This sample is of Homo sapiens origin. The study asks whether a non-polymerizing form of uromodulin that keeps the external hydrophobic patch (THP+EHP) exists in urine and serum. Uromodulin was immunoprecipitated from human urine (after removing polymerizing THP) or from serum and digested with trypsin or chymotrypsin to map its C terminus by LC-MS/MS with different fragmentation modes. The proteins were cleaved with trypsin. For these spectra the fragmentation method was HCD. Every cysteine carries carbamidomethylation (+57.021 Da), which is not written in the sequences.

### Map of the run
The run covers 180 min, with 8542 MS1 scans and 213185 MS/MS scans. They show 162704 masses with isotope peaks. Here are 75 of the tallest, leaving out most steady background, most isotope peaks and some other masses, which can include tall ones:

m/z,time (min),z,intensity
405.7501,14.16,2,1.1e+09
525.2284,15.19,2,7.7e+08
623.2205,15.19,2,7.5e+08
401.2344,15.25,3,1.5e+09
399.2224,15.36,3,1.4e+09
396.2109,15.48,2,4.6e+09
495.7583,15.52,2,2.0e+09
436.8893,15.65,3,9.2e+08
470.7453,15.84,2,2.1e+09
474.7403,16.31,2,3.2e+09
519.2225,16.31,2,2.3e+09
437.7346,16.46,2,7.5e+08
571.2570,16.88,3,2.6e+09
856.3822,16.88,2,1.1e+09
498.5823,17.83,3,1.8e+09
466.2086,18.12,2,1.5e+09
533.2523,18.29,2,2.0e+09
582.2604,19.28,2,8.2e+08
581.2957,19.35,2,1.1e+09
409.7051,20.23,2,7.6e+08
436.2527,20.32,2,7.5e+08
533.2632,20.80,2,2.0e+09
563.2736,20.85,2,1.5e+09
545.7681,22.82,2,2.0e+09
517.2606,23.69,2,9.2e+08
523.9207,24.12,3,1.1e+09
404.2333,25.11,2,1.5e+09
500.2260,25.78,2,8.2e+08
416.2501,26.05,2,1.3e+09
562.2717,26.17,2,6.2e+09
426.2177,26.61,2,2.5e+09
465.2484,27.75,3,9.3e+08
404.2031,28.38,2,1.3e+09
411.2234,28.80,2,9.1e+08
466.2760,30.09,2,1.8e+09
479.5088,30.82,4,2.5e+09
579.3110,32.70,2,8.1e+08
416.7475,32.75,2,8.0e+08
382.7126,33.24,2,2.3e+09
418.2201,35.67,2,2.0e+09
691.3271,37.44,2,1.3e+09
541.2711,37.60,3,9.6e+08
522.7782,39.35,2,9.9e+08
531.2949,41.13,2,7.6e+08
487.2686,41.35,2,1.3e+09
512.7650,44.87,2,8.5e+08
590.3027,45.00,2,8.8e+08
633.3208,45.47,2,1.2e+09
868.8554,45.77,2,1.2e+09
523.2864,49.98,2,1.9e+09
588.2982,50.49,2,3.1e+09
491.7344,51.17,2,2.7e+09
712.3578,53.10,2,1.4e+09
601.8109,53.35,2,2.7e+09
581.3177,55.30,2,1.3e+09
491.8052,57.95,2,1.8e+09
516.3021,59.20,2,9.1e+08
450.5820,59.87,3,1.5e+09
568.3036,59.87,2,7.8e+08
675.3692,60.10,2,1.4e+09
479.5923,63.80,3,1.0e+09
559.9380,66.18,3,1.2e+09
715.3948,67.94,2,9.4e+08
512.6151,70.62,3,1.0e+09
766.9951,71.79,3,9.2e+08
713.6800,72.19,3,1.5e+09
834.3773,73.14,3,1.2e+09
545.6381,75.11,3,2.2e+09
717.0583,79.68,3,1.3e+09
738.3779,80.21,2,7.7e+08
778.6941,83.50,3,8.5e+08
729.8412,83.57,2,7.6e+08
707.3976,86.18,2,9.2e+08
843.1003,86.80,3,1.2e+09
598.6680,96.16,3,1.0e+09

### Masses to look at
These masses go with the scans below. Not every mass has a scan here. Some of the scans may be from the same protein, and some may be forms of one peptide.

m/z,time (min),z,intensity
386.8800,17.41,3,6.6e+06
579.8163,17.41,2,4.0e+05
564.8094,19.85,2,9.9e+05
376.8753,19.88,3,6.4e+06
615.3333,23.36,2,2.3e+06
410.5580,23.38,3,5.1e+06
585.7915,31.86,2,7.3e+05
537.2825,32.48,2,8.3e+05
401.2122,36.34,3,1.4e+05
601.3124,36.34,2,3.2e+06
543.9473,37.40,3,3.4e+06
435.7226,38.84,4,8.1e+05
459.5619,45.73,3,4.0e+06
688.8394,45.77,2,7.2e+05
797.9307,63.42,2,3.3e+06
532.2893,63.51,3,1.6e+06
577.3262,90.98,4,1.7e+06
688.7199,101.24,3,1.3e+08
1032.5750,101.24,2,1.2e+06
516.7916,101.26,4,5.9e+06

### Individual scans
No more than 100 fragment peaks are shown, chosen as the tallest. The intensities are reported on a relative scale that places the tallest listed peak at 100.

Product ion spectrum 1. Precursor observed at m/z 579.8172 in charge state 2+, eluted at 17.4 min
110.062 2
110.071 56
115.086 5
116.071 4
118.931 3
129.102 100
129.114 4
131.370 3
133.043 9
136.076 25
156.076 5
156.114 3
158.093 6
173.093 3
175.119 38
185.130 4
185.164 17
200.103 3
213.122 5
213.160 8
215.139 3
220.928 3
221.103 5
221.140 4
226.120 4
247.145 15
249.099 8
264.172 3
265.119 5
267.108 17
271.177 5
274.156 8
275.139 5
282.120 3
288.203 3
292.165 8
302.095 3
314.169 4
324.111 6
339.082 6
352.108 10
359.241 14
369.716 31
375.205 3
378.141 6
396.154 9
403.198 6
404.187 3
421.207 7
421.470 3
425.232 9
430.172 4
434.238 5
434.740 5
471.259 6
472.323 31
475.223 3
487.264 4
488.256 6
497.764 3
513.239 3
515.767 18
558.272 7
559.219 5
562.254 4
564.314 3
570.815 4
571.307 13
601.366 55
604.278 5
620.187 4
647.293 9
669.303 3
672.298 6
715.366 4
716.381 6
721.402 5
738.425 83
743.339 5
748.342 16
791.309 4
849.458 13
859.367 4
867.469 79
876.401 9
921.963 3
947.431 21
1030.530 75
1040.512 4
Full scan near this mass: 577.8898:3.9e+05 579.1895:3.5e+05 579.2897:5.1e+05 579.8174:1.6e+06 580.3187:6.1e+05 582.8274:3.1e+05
Candidates, best first:
1) KYEHELALR [99%]
Annotated peaks: 175.119 -> y1, 288.203 -> y2, 359.241 -> y3, 472.323 -> y4, 601.366 -> y5, 738.425 -> y6, 369.716 -> y6^2, 867.469 -> y7, 434.238 -> y7^2, 1030.530 -> y8, 515.767 -> y8^2, 292.165 -> b2, 421.207 -> b3, 558.272 -> b4, 158.093 -> y1-17, 271.177 -> y2-17, 721.402 -> y6-17, 849.458 -> y7-18, 425.232 -> y7-18^2, 274.156 -> b2-18, 275.139 -> b2-17, 403.198 -> b3-18, 669.303 -> b5-18, 264.172 -> a2, 570.815 -> prec-18^2, 571.307 -> prec-17^2, 185.130 -> int LA, 249.099 -> int EH-18, 267.108 -> int EH, 314.169 -> int ELA, 378.141 -> int EHE-18, 396.154 -> int EHE, 430.172 -> int YEH, 110.071 -> immonium H, 129.114 -> immonium R, 136.076 -> immonium Y, 434.740 -> y7^2 M+1

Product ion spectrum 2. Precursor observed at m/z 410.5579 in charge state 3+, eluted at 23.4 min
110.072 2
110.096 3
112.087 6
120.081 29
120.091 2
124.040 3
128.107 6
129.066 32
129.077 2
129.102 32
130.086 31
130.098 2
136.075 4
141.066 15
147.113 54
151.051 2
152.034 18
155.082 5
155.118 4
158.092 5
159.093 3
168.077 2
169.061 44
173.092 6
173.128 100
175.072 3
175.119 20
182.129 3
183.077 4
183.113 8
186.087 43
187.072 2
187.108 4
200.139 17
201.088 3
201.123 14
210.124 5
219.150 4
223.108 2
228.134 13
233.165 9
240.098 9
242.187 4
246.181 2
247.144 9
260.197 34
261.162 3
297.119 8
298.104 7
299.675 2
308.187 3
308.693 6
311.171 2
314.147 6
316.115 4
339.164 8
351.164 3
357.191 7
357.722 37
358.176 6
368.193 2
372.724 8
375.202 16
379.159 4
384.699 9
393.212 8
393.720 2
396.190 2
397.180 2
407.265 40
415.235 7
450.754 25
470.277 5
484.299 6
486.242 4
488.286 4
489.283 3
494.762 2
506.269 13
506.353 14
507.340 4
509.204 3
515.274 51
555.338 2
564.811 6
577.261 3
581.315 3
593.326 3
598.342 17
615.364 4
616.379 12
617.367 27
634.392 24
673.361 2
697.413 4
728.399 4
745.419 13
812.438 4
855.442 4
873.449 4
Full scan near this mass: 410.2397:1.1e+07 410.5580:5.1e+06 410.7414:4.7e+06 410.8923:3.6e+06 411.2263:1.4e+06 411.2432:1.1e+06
Candidates, best first:
1) TVEADVNGLRR [99%]
Annotated peaks: 175.119 -> y1, 615.364 -> y5, 308.187 -> y5^2, 357.722 -> y6^2, 415.235 -> y7^2, 450.754 -> y8^2, 515.274 -> y9^2, 564.811 -> y10^2, 201.123 -> b2, 158.092 -> y1-17, 484.299 -> y4-17, 598.342 -> y5-17, 299.675 -> y5-17^2, 697.413 -> y6-17, 812.438 -> y7-17, 506.269 -> y9-18^2, 183.113 -> b2-18, 173.128 -> a2, 298.104 -> int EAD-18, 316.115 -> int EAD, 112.087 -> immonium R-17

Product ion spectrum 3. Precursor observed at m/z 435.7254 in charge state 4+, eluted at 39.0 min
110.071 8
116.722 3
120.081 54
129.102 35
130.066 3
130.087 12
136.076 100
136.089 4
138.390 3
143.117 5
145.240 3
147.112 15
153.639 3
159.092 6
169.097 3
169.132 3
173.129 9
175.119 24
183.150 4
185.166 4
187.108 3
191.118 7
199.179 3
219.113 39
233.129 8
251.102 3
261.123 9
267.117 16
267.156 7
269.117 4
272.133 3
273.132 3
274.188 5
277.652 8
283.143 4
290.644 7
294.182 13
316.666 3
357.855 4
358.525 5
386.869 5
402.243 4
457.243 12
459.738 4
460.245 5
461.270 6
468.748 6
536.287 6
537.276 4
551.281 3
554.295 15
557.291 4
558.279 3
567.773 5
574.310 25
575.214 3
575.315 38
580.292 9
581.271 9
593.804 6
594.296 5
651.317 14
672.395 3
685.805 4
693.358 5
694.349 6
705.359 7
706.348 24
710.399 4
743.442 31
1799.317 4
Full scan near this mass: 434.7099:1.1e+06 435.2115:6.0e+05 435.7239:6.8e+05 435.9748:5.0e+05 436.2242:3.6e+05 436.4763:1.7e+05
Candidates, best first:
1) QRPSEIKD[Dehydrated]YSPYFK [50%]
2) QRPS[Dehydrated]EIKDYSPYFK [15%]
3) QRPSE[Dehydrated]IKDYSPYFK [10%]
4) QRPSEIKDYS[Dehydrated]PYFK [5%]
Annotated peaks (top candidate): 147.112 -> y1, 294.182 -> y2, 457.243 -> y3, 554.295 -> y4, 277.652 -> y4^2, 468.748 -> b8^2, 593.804 -> b10^2, 129.102 -> y1-18, 130.087 -> y1-17, 536.287 -> y4-18, 537.276 -> y4-17, 267.156 -> b2-18, 581.271 -> b5-17, 290.644 -> b5-18^2, 693.358 -> b6-18, 694.349 -> b6-17, 459.738 -> b8-18^2, 120.081 -> immonium F, 136.076 -> immonium Y, 460.245 -> b8-18^2 M+1

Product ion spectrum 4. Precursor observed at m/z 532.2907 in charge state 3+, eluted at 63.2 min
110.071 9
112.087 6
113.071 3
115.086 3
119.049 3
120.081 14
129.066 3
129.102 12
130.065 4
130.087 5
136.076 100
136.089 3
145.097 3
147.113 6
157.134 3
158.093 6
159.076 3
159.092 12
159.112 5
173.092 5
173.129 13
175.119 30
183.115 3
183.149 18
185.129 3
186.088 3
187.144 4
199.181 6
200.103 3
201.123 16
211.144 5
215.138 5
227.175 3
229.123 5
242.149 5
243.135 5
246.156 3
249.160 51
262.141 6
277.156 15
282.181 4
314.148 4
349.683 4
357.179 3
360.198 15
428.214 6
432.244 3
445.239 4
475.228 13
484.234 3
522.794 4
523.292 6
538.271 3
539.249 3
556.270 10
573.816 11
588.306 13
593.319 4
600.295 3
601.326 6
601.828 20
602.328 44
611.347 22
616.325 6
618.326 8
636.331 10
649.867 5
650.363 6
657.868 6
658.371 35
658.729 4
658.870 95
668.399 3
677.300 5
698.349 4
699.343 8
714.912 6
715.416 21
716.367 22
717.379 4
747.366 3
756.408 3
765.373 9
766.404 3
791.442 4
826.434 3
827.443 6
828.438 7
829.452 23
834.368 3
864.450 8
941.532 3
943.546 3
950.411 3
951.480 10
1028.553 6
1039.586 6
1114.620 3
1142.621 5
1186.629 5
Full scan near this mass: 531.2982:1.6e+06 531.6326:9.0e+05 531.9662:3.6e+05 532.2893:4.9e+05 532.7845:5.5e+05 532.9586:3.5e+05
Candidates, best first:
1) IENAQPILQIDNAR [99%]
Annotated peaks: 175.119 -> y1, 246.156 -> y2, 360.198 -> y3, 475.228 -> y4, 588.306 -> y5, 716.367 -> y6, 829.452 -> y7, 1039.586 -> y9, 243.135 -> b2, 357.179 -> b3, 428.214 -> b4, 556.270 -> b5, 766.404 -> b7, 158.093 -> y1-17, 698.349 -> y6-18, 699.343 -> y6-17, 349.683 -> y6-18^2, 539.249 -> b5-17, 215.138 -> a2, 112.087 -> immonium R-17

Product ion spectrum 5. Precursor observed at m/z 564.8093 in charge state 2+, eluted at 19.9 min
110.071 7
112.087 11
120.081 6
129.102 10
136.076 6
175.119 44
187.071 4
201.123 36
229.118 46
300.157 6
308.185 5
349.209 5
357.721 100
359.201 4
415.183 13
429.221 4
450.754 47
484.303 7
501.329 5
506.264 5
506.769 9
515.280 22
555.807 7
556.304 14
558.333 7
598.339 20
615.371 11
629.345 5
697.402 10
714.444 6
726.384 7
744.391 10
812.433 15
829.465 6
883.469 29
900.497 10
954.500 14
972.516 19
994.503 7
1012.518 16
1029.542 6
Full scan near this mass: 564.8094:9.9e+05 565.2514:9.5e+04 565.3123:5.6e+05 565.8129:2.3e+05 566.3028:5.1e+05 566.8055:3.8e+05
Against scan 2, this peptide measures about 101.05 Da lighter. Recurring here: that scan's y1, y5, y5^2, y6^2, y8^2 and y9^2.
Candidates, best first:
1) VEADVNGLRR [99%]
Annotated peaks: 175.119 -> y1, 501.329 -> y4, 615.371 -> y5, 308.185 -> y5^2, 714.444 -> y6, 357.721 -> y6^2, 829.465 -> y7, 900.497 -> y8, 450.754 -> y8^2, 1029.542 -> y9, 515.280 -> y9^2, 229.118 -> b2, 300.157 -> b3, 415.183 -> b4, 954.500 -> b9, 484.303 -> y4-17, 598.339 -> y5-17, 697.402 -> y6-17, 349.209 -> y6-17^2, 812.433 -> y7-17, 883.469 -> y8-17, 1012.518 -> y9-17, 506.264 -> y9-18^2, 506.769 -> y9-17^2, 201.123 -> a2, 555.807 -> prec-18^2, 556.304 -> prec-17^2, 187.071 -> int AD, 112.087 -> immonium R-17

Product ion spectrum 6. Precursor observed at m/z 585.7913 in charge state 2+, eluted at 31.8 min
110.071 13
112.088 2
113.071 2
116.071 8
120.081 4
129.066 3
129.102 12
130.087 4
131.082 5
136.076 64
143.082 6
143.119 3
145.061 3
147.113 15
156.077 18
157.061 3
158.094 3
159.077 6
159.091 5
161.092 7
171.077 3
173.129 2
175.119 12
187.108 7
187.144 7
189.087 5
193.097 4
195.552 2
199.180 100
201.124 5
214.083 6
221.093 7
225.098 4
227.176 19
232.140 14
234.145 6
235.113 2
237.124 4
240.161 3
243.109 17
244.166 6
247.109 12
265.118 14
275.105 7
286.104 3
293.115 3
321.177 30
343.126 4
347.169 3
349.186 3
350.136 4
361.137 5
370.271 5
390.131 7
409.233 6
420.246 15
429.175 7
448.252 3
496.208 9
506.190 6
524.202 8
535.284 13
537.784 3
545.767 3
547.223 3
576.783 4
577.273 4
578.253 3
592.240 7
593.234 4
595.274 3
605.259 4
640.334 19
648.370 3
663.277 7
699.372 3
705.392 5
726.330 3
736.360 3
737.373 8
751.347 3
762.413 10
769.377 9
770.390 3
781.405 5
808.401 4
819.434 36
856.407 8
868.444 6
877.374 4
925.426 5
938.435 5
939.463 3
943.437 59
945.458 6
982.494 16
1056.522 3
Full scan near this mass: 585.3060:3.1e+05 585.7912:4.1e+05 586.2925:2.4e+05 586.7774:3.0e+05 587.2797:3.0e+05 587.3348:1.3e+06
Candidates, best first:
1) STYGGGLSVSSR [99%]
Annotated peaks: 175.119 -> y1, 349.186 -> y3, 448.252 -> y4, 535.284 -> y5, 648.370 -> y6, 705.392 -> y7, 762.413 -> y8, 819.434 -> y9, 982.494 -> y10, 189.087 -> b2, 158.094 -> y1-17, 171.077 -> b2-18, 161.092 -> a2, 576.783 -> prec-18^2, 577.273 -> prec-17^2, 112.088 -> immonium R-17, 136.076 -> immonium Y

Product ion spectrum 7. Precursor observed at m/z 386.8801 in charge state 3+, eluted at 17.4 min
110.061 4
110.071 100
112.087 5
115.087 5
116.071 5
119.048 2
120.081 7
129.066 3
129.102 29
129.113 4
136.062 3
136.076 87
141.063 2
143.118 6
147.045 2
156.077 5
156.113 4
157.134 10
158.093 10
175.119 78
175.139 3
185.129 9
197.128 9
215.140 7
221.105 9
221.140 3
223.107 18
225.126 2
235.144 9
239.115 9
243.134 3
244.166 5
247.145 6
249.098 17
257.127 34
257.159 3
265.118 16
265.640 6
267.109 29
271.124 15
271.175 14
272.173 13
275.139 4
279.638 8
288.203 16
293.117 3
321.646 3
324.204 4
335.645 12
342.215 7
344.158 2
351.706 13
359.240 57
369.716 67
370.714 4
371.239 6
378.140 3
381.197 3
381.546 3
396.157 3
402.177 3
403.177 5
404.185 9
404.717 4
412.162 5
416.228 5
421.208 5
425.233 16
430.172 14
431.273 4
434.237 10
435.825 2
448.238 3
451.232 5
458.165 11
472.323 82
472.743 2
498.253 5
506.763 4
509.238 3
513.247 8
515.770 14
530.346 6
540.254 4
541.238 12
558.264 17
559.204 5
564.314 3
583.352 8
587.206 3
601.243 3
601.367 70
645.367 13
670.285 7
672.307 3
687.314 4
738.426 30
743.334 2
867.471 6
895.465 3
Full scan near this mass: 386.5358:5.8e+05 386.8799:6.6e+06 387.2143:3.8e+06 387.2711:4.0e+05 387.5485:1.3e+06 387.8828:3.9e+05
The same neutral mass as scan 1, at another charge and at about the same time. Shared peaks include scan 1's y3, y4, y5, y6, y6^2, y7, y7^2 and y8^2.
Candidates, best first:
1) KYEHELALR [99%]
Annotated peaks: 175.119 -> y1, 288.203 -> y2, 359.240 -> y3, 472.323 -> y4, 601.367 -> y5, 738.426 -> y6, 369.716 -> y6^2, 867.471 -> y7, 434.237 -> y7^2, 515.770 -> y8^2, 421.208 -> b3, 558.264 -> b4, 279.638 -> b4^2, 687.314 -> b5, 344.158 -> b5^2, 158.093 -> y1-17, 271.175 -> y2-17, 342.215 -> y3-17, 583.352 -> y5-18, 425.233 -> y7-18^2, 506.763 -> y8-18^2, 275.139 -> b2-17, 404.185 -> b3-17, 540.254 -> b4-18, 541.238 -> b4-17, 271.124 -> b4-17^2, 670.285 -> b5-17, 335.645 -> b5-17^2, 157.134 -> int LA-28, 185.129 -> int LA, 215.140 -> int EL-28, 239.115 -> int EH-28, 243.134 -> int EL, 249.098 -> int EH-18, 267.109 -> int EH, 412.162 -> int YEH-18, 430.172 -> int YEH, 451.232 -> int HELA, 509.238 -> int EHEL, 110.071 -> immonium H, 112.087 -> immonium R-17, 129.113 -> immonium R, 136.076 -> immonium Y

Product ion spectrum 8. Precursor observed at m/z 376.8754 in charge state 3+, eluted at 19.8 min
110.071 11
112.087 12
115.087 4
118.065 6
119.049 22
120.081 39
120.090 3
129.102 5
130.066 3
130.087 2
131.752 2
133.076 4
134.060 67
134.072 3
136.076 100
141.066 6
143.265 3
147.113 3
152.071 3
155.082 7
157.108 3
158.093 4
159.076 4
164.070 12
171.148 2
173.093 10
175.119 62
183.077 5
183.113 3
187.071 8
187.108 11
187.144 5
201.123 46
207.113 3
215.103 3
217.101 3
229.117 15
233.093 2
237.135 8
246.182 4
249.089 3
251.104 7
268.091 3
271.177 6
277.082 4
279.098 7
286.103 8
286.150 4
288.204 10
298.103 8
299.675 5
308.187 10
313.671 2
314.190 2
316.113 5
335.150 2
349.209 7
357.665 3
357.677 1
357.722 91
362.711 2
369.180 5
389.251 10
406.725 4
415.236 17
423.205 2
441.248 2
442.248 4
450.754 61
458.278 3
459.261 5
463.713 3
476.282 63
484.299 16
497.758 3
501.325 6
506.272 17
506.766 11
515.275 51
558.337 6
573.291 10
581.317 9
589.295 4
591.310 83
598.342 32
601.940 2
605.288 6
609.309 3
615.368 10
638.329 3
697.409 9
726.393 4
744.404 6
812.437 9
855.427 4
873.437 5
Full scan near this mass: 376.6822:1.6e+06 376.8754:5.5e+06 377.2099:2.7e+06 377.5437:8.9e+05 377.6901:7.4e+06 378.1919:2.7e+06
The same neutral mass as scan 5, at another charge and at about the same time. Recurring here: scan 5's b2, y1, y4, y5, y5^2, y6^2, y8^2 and y9^2.
Candidates, best first:
1) VEADVNGLRR [99%]
Annotated peaks: 175.119 -> y1, 501.325 -> y4, 615.368 -> y5, 308.187 -> y5^2, 357.722 -> y6^2, 415.236 -> y7^2, 450.754 -> y8^2, 515.275 -> y9^2, 229.117 -> b2, 157.108 -> y1-18, 158.093 -> y1-17, 314.190 -> y2-17, 484.299 -> y4-17, 598.342 -> y5-17, 299.675 -> y5-17^2, 697.409 -> y6-17, 349.209 -> y6-17^2, 812.437 -> y7-17, 406.725 -> y7-17^2, 506.272 -> y9-18^2, 506.766 -> y9-17^2, 201.123 -> a2, 159.076 -> int AD-28, 187.071 -> int AD, 187.108 -> int DV-28, 215.103 -> int DV, 298.103 -> int EAD-18, 316.113 -> int EAD, 112.087 -> immonium R-17

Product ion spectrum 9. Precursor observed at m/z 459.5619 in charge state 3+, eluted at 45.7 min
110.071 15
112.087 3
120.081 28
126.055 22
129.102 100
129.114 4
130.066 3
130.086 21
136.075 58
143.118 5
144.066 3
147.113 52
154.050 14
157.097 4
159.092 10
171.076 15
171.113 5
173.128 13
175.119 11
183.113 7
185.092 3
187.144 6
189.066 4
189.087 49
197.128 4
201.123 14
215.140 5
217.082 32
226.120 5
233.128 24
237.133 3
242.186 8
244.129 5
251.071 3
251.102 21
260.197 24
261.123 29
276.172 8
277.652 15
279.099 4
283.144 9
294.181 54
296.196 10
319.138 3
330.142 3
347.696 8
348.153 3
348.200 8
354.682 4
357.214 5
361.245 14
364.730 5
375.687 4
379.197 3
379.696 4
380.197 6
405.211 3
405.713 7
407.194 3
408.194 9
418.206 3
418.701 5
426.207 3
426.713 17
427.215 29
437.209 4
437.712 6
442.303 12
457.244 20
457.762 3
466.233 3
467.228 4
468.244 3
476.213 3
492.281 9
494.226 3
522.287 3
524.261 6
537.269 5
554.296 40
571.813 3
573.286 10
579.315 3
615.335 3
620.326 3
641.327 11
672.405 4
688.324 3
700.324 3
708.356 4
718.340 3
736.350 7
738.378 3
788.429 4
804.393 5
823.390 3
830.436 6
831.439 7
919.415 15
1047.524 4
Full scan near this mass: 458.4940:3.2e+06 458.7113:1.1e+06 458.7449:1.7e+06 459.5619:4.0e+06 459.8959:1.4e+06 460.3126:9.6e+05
Candidates, best first:
1) SEIKDYSPYFK [99%]
Annotated peaks: 147.113 -> y1, 294.181 -> y2, 457.244 -> y3, 554.296 -> y4, 277.652 -> y4^2, 641.327 -> y5, 804.393 -> y6, 919.415 -> y7, 524.261 -> y8^2, 217.082 -> b2, 573.286 -> b5, 736.350 -> b6, 823.390 -> b7, 129.102 -> y1-18, 130.086 -> y1-17, 276.172 -> y2-18, 537.269 -> y4-17, 718.340 -> b6-18, 189.087 -> a2, 708.356 -> a6, 330.142 -> int YSP-18, 348.153 -> int YSP, 357.214 -> int IKD, 407.194 -> int KDY, 408.194 -> int PYF, 494.226 -> int KDYS, 120.081 -> immonium F, 136.075 -> immonium Y

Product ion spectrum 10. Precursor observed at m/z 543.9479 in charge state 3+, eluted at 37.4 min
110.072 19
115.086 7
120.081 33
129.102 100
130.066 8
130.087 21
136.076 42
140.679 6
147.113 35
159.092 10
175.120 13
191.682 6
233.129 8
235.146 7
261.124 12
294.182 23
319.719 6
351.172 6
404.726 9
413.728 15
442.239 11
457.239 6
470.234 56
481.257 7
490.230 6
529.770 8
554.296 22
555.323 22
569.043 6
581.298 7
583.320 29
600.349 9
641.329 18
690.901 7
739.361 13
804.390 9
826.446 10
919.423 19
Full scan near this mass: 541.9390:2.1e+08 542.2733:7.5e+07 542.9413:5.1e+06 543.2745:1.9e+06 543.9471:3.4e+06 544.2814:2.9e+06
Against scan 9, the neutral mass is about 253.16 Da heavier. Shared peaks include scan 9's y1, y2, y3, y4, y5, y6 and y7. Moved by the same mass: that scan's b2 to 470.234 (b4 here), b5 to 826.446 (b7 here).
Candidates, best first:
1) RPSEIKDYSPYFK [99%]
Annotated peaks: 147.113 -> y1, 294.182 -> y2, 457.239 -> y3, 554.296 -> y4, 641.329 -> y5, 804.390 -> y6, 919.423 -> y7, 470.234 -> b4, 583.320 -> b5, 826.446 -> b7, 413.728 -> b7^2, 129.102 -> y1-18, 130.087 -> y1-17, 404.726 -> b7-18^2, 529.770 -> b9-18^2, 442.239 -> a4, 555.323 -> a5, 233.129 -> int PY-28, 261.124 -> int PY, 120.081 -> immonium F, 136.076 -> immonium Y

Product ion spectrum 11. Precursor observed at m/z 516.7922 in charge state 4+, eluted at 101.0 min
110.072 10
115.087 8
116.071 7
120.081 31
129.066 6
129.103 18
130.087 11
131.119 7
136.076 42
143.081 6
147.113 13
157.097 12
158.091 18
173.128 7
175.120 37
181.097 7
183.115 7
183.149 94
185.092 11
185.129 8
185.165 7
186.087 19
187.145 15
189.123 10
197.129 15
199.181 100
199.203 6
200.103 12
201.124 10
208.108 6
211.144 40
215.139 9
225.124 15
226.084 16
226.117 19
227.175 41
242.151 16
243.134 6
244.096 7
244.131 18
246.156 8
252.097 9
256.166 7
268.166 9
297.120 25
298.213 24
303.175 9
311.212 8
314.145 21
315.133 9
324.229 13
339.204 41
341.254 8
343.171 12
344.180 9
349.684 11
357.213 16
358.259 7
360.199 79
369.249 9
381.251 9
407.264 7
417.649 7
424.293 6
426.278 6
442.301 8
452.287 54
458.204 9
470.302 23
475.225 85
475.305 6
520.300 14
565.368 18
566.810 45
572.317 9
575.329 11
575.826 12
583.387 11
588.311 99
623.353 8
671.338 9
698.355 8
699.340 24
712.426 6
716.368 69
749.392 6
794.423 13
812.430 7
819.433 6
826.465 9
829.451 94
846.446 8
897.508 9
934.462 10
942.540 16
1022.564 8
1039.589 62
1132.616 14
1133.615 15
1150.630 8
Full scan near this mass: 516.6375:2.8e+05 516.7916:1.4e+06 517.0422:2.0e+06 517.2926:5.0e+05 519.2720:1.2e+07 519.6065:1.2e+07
Compared with scan 4, this peptide measures about 469.29 Da heavier. Shared peaks include that scan's y1, y2, y3, y4, y5, y6, y7 and y9. Moved by the same mass: scan 4's b2 to 712.426 (b7 here), b3 to 826.465 (b8 here), b4 to 897.508 (b9 here).
Candidates, best first:
1) IIAATIENAQPILQIDNAR [99%]
Annotated peaks: 175.120 -> y1, 246.156 -> y2, 360.199 -> y3, 475.225 -> y4, 588.311 -> y5, 716.368 -> y6, 829.451 -> y7, 942.540 -> y8, 1039.589 -> y9, 520.300 -> y9^2, 227.175 -> b2, 298.213 -> b3, 369.249 -> b4, 470.302 -> b5, 583.387 -> b6, 712.426 -> b7, 826.465 -> b8, 897.508 -> b9, 158.091 -> y1-17, 343.171 -> y3-17, 458.204 -> y4-17, 698.355 -> y6-18, 699.340 -> y6-17, 349.684 -> y6-18^2, 812.430 -> y7-17, 1022.564 -> y9-17, 1150.630 -> y10-17, 575.329 -> y10-18^2, 452.287 -> b5-18, 565.368 -> b6-18, 199.181 -> a2, 341.254 -> a4, 442.301 -> a5, 115.087 -> int AA-28, 143.081 -> int AA, 183.149 -> int PI-28, 185.129 -> int IA, 186.087 -> int NA, 187.145 -> int TI-28, 197.129 -> int TI-18, 200.103 -> int AQ, 211.144 -> int PI, 215.139 -> int TI, 225.124 -> int IE-18, 226.117 -> int QP, 242.151 -> int LQ, 243.134 -> int IE, 244.131 -> int AAT, 256.166 -> int IAA, 297.120 -> int ENA-18, 314.145 -> int NAQ, 315.133 -> int ENA, 324.229 -> int PIL, 339.204 -> int QPI, 344.180 -> int TIE, 357.213 -> int IAAT, 575.826 -> y10-18^2 M+1

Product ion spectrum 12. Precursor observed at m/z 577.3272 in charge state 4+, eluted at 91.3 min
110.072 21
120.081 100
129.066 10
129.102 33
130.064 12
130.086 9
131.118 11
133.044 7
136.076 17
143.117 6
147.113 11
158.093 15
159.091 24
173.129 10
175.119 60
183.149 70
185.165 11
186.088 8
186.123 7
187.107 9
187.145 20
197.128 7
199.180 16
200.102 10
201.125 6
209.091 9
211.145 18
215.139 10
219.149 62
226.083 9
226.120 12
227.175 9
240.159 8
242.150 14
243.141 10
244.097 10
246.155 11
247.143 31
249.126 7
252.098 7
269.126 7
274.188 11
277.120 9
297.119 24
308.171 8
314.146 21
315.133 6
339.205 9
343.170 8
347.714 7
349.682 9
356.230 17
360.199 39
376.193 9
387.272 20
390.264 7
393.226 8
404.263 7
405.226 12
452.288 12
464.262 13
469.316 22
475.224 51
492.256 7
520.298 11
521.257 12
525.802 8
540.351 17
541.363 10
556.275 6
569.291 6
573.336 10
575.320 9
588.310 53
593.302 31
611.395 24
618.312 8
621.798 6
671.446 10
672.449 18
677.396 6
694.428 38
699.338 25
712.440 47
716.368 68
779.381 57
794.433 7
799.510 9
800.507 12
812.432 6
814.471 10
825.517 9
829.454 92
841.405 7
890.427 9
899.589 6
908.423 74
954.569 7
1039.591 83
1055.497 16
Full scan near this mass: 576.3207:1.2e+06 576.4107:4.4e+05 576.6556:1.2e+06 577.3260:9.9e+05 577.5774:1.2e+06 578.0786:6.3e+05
Against scan 11, the neutral mass is about 242.14 Da heavier. The peaks in common include scan 11's y2, y3, y4, y5, y6, y7, y9 and y9^2. Moved by the same mass: that scan's b2 to 469.316 (b4 here), b3 to 540.351 (b5 here), b4 to 611.395 (b6 here), b5 to 712.440 (b7 here), b6 to 825.517 (b8 here).
Candidates, best first:
1) NKIIAATIENAQPILQIDNAR [99%]
Annotated peaks: 175.119 -> y1, 246.155 -> y2, 360.199 -> y3, 475.224 -> y4, 588.310 -> y5, 716.368 -> y6, 829.454 -> y7, 1039.591 -> y9, 520.298 -> y9^2, 356.230 -> b3, 469.316 -> b4, 540.351 -> b5, 611.395 -> b6, 712.440 -> b7, 825.517 -> b8, 954.569 -> b9, 158.093 -> y1-17, 343.170 -> y3-17, 699.338 -> y6-17, 349.682 -> y6-18^2, 812.432 -> y7-17, 575.320 -> y10-18^2, 226.120 -> b2-17, 339.205 -> b3-17, 452.288 -> b4-17, 694.428 -> b7-18, 347.714 -> b7-18^2, 404.263 -> b8-18^2, 525.802 -> b10-18^2, 183.149 -> int PI-28, 186.088 -> int NA, 187.145 -> int TI-28, 197.128 -> int TI-18, 199.180 -> int II-28, 200.102 -> int AQ, 211.145 -> int PI, 215.139 -> int TI, 227.175 -> int II, 242.150 -> int LQ, 297.119 -> int ENA-18, 314.146 -> int NAQ, 315.133 -> int ENA

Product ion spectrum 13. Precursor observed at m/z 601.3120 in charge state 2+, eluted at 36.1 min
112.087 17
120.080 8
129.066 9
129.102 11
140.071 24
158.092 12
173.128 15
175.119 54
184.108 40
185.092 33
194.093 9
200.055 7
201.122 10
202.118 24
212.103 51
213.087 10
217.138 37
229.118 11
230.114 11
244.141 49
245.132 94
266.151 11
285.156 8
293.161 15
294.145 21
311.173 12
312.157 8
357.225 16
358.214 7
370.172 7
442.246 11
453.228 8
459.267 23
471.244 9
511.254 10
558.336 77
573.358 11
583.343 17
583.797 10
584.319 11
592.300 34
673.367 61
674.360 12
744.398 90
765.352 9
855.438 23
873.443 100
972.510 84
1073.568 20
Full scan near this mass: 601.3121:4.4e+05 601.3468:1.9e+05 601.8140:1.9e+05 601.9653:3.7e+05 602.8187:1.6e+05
Candidates, best first:
1) QTVEADVNGLR [99%]
Annotated peaks: 175.119 -> y1, 459.267 -> y4, 558.336 -> y5, 673.367 -> y6, 744.398 -> y7, 873.443 -> y8, 972.510 -> y9, 1073.568 -> y10, 230.114 -> b2, 158.092 -> y1-17, 855.438 -> y8-18, 212.103 -> b2-18, 213.087 -> b2-17, 311.173 -> b3-18, 312.157 -> b3-17, 511.254 -> b5-18, 202.118 -> a2, 173.128 -> int TV-28, 201.122 -> int TV, 229.118 -> int VE, 285.156 -> int NGL, 112.087 -> immonium R-17

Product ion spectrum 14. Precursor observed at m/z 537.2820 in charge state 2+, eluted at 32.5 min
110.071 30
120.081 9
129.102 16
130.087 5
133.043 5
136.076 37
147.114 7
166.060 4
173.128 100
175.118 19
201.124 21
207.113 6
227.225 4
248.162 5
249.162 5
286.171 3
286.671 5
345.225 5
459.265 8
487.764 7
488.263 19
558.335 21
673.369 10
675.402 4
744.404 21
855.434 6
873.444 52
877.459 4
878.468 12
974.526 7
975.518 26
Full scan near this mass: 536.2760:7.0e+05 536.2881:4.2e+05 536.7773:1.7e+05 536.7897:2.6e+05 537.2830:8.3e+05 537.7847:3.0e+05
Compared with scan 13, the neutral mass is about 128.06 Da lighter. Recurring here: that scan's y1, y4, y5, y6, y7 and y8.
Candidates, best first:
1) TVEADVNGLR [99%]
Annotated peaks: 175.118 -> y1, 345.225 -> y3, 459.265 -> y4, 558.335 -> y5, 673.369 -> y6, 744.404 -> y7, 873.444 -> y8, 201.124 -> b2, 855.434 -> y8-18, 173.128 -> a2

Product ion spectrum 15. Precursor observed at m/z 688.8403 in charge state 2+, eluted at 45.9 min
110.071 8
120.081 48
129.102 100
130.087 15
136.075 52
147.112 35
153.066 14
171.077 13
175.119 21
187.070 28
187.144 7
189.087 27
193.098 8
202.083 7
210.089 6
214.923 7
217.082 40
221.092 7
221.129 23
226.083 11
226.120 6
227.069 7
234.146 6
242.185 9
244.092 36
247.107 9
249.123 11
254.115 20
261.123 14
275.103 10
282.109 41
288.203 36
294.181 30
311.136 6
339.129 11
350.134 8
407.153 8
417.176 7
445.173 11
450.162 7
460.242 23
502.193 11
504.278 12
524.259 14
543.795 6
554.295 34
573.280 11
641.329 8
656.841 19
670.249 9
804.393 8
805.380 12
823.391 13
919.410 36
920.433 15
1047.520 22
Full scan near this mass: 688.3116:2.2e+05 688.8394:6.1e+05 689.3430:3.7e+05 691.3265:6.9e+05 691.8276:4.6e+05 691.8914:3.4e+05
Same neutral mass as scan 9, in a different charge state and at about the same time. The peaks in common include that scan's b7, y1, y2, y4, y5, y6, y7 and y8^2.
Candidates, best first:
1) SEIKDYSPYFK [99%]
Annotated peaks: 147.112 -> y1, 294.181 -> y2, 554.295 -> y4, 641.329 -> y5, 804.393 -> y6, 919.410 -> y7, 1047.520 -> y8, 524.259 -> y8^2, 217.082 -> b2, 573.280 -> b5, 823.391 -> b7, 920.433 -> b8, 129.102 -> y1-18, 130.087 -> y1-17, 805.380 -> b7-18, 189.087 -> a2, 242.185 -> int IK, 261.123 -> int PY, 311.136 -> int YF, 120.081 -> immonium F, 136.075 -> immonium Y

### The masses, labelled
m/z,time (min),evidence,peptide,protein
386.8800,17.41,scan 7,KYEHELALR,"KRT16 (or a close relative), a contaminant"
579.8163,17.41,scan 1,KYEHELALR,"KRT16 (or a close relative), a contaminant"
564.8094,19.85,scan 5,VEADVNGLRR,"KRT16 (or a close relative), a contaminant"
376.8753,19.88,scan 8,VEADVNGLRR,"KRT16 (or a close relative), a contaminant"
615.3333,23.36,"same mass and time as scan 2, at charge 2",TVEADVNGLRR,"KRT16 (or a close relative), a contaminant"
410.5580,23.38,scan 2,TVEADVNGLRR,"KRT16 (or a close relative), a contaminant"
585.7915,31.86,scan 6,STYGGGLSVSSR,"KRT16 (or a close relative), a contaminant"
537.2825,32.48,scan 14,TVEADVNGLR,"KRT16 (or a close relative), a contaminant"
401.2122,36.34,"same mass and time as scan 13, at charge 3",QTVEADVNGLR,"KRT16 (or a close relative), a contaminant"
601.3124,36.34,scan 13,QTVEADVNGLR,"KRT16 (or a close relative), a contaminant"
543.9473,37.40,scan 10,RPSEIKDYSPYFK,"KRT16 (or a close relative), a contaminant"
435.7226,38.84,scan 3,QRPSEIKD[Dehydrated]YSPYFK (site uncertain),"KRT16 (or a close relative), a contaminant"
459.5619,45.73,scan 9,SEIKDYSPYFK,"KRT16 (or a close relative), a contaminant"
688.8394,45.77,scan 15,SEIKDYSPYFK,"KRT16 (or a close relative), a contaminant"
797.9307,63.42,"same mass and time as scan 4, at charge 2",IENAQPILQIDNAR,"KRT16 (or a close relative), a contaminant"
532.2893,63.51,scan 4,IENAQPILQIDNAR,"KRT16 (or a close relative), a contaminant"
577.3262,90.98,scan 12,NKIIAATIENAQPILQIDNAR,"KRT16 (or a close relative), a contaminant"
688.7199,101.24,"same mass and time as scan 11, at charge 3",IIAATIENAQPILQIDNAR,"KRT16 (or a close relative), a contaminant"
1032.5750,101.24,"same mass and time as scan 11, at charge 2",IIAATIENAQPILQIDNAR,"KRT16 (or a close relative), a contaminant"
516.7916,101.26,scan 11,IIAATIENAQPILQIDNAR,"KRT16 (or a close relative), a contaminant"

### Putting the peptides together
- Scans 1, 2, 3, 4, 5, 6, 7, 8, 9, 10, 11, 12, 13, 14 and 15: 12 peptides of Keratin, type I cytoskeletal 16 (KRT16, P08779), a common contaminant. These scans cover residues 44-55, 156-169, 176-196 and 205-225 of its 473 residues. 1 of the peptides could also come from a close relative.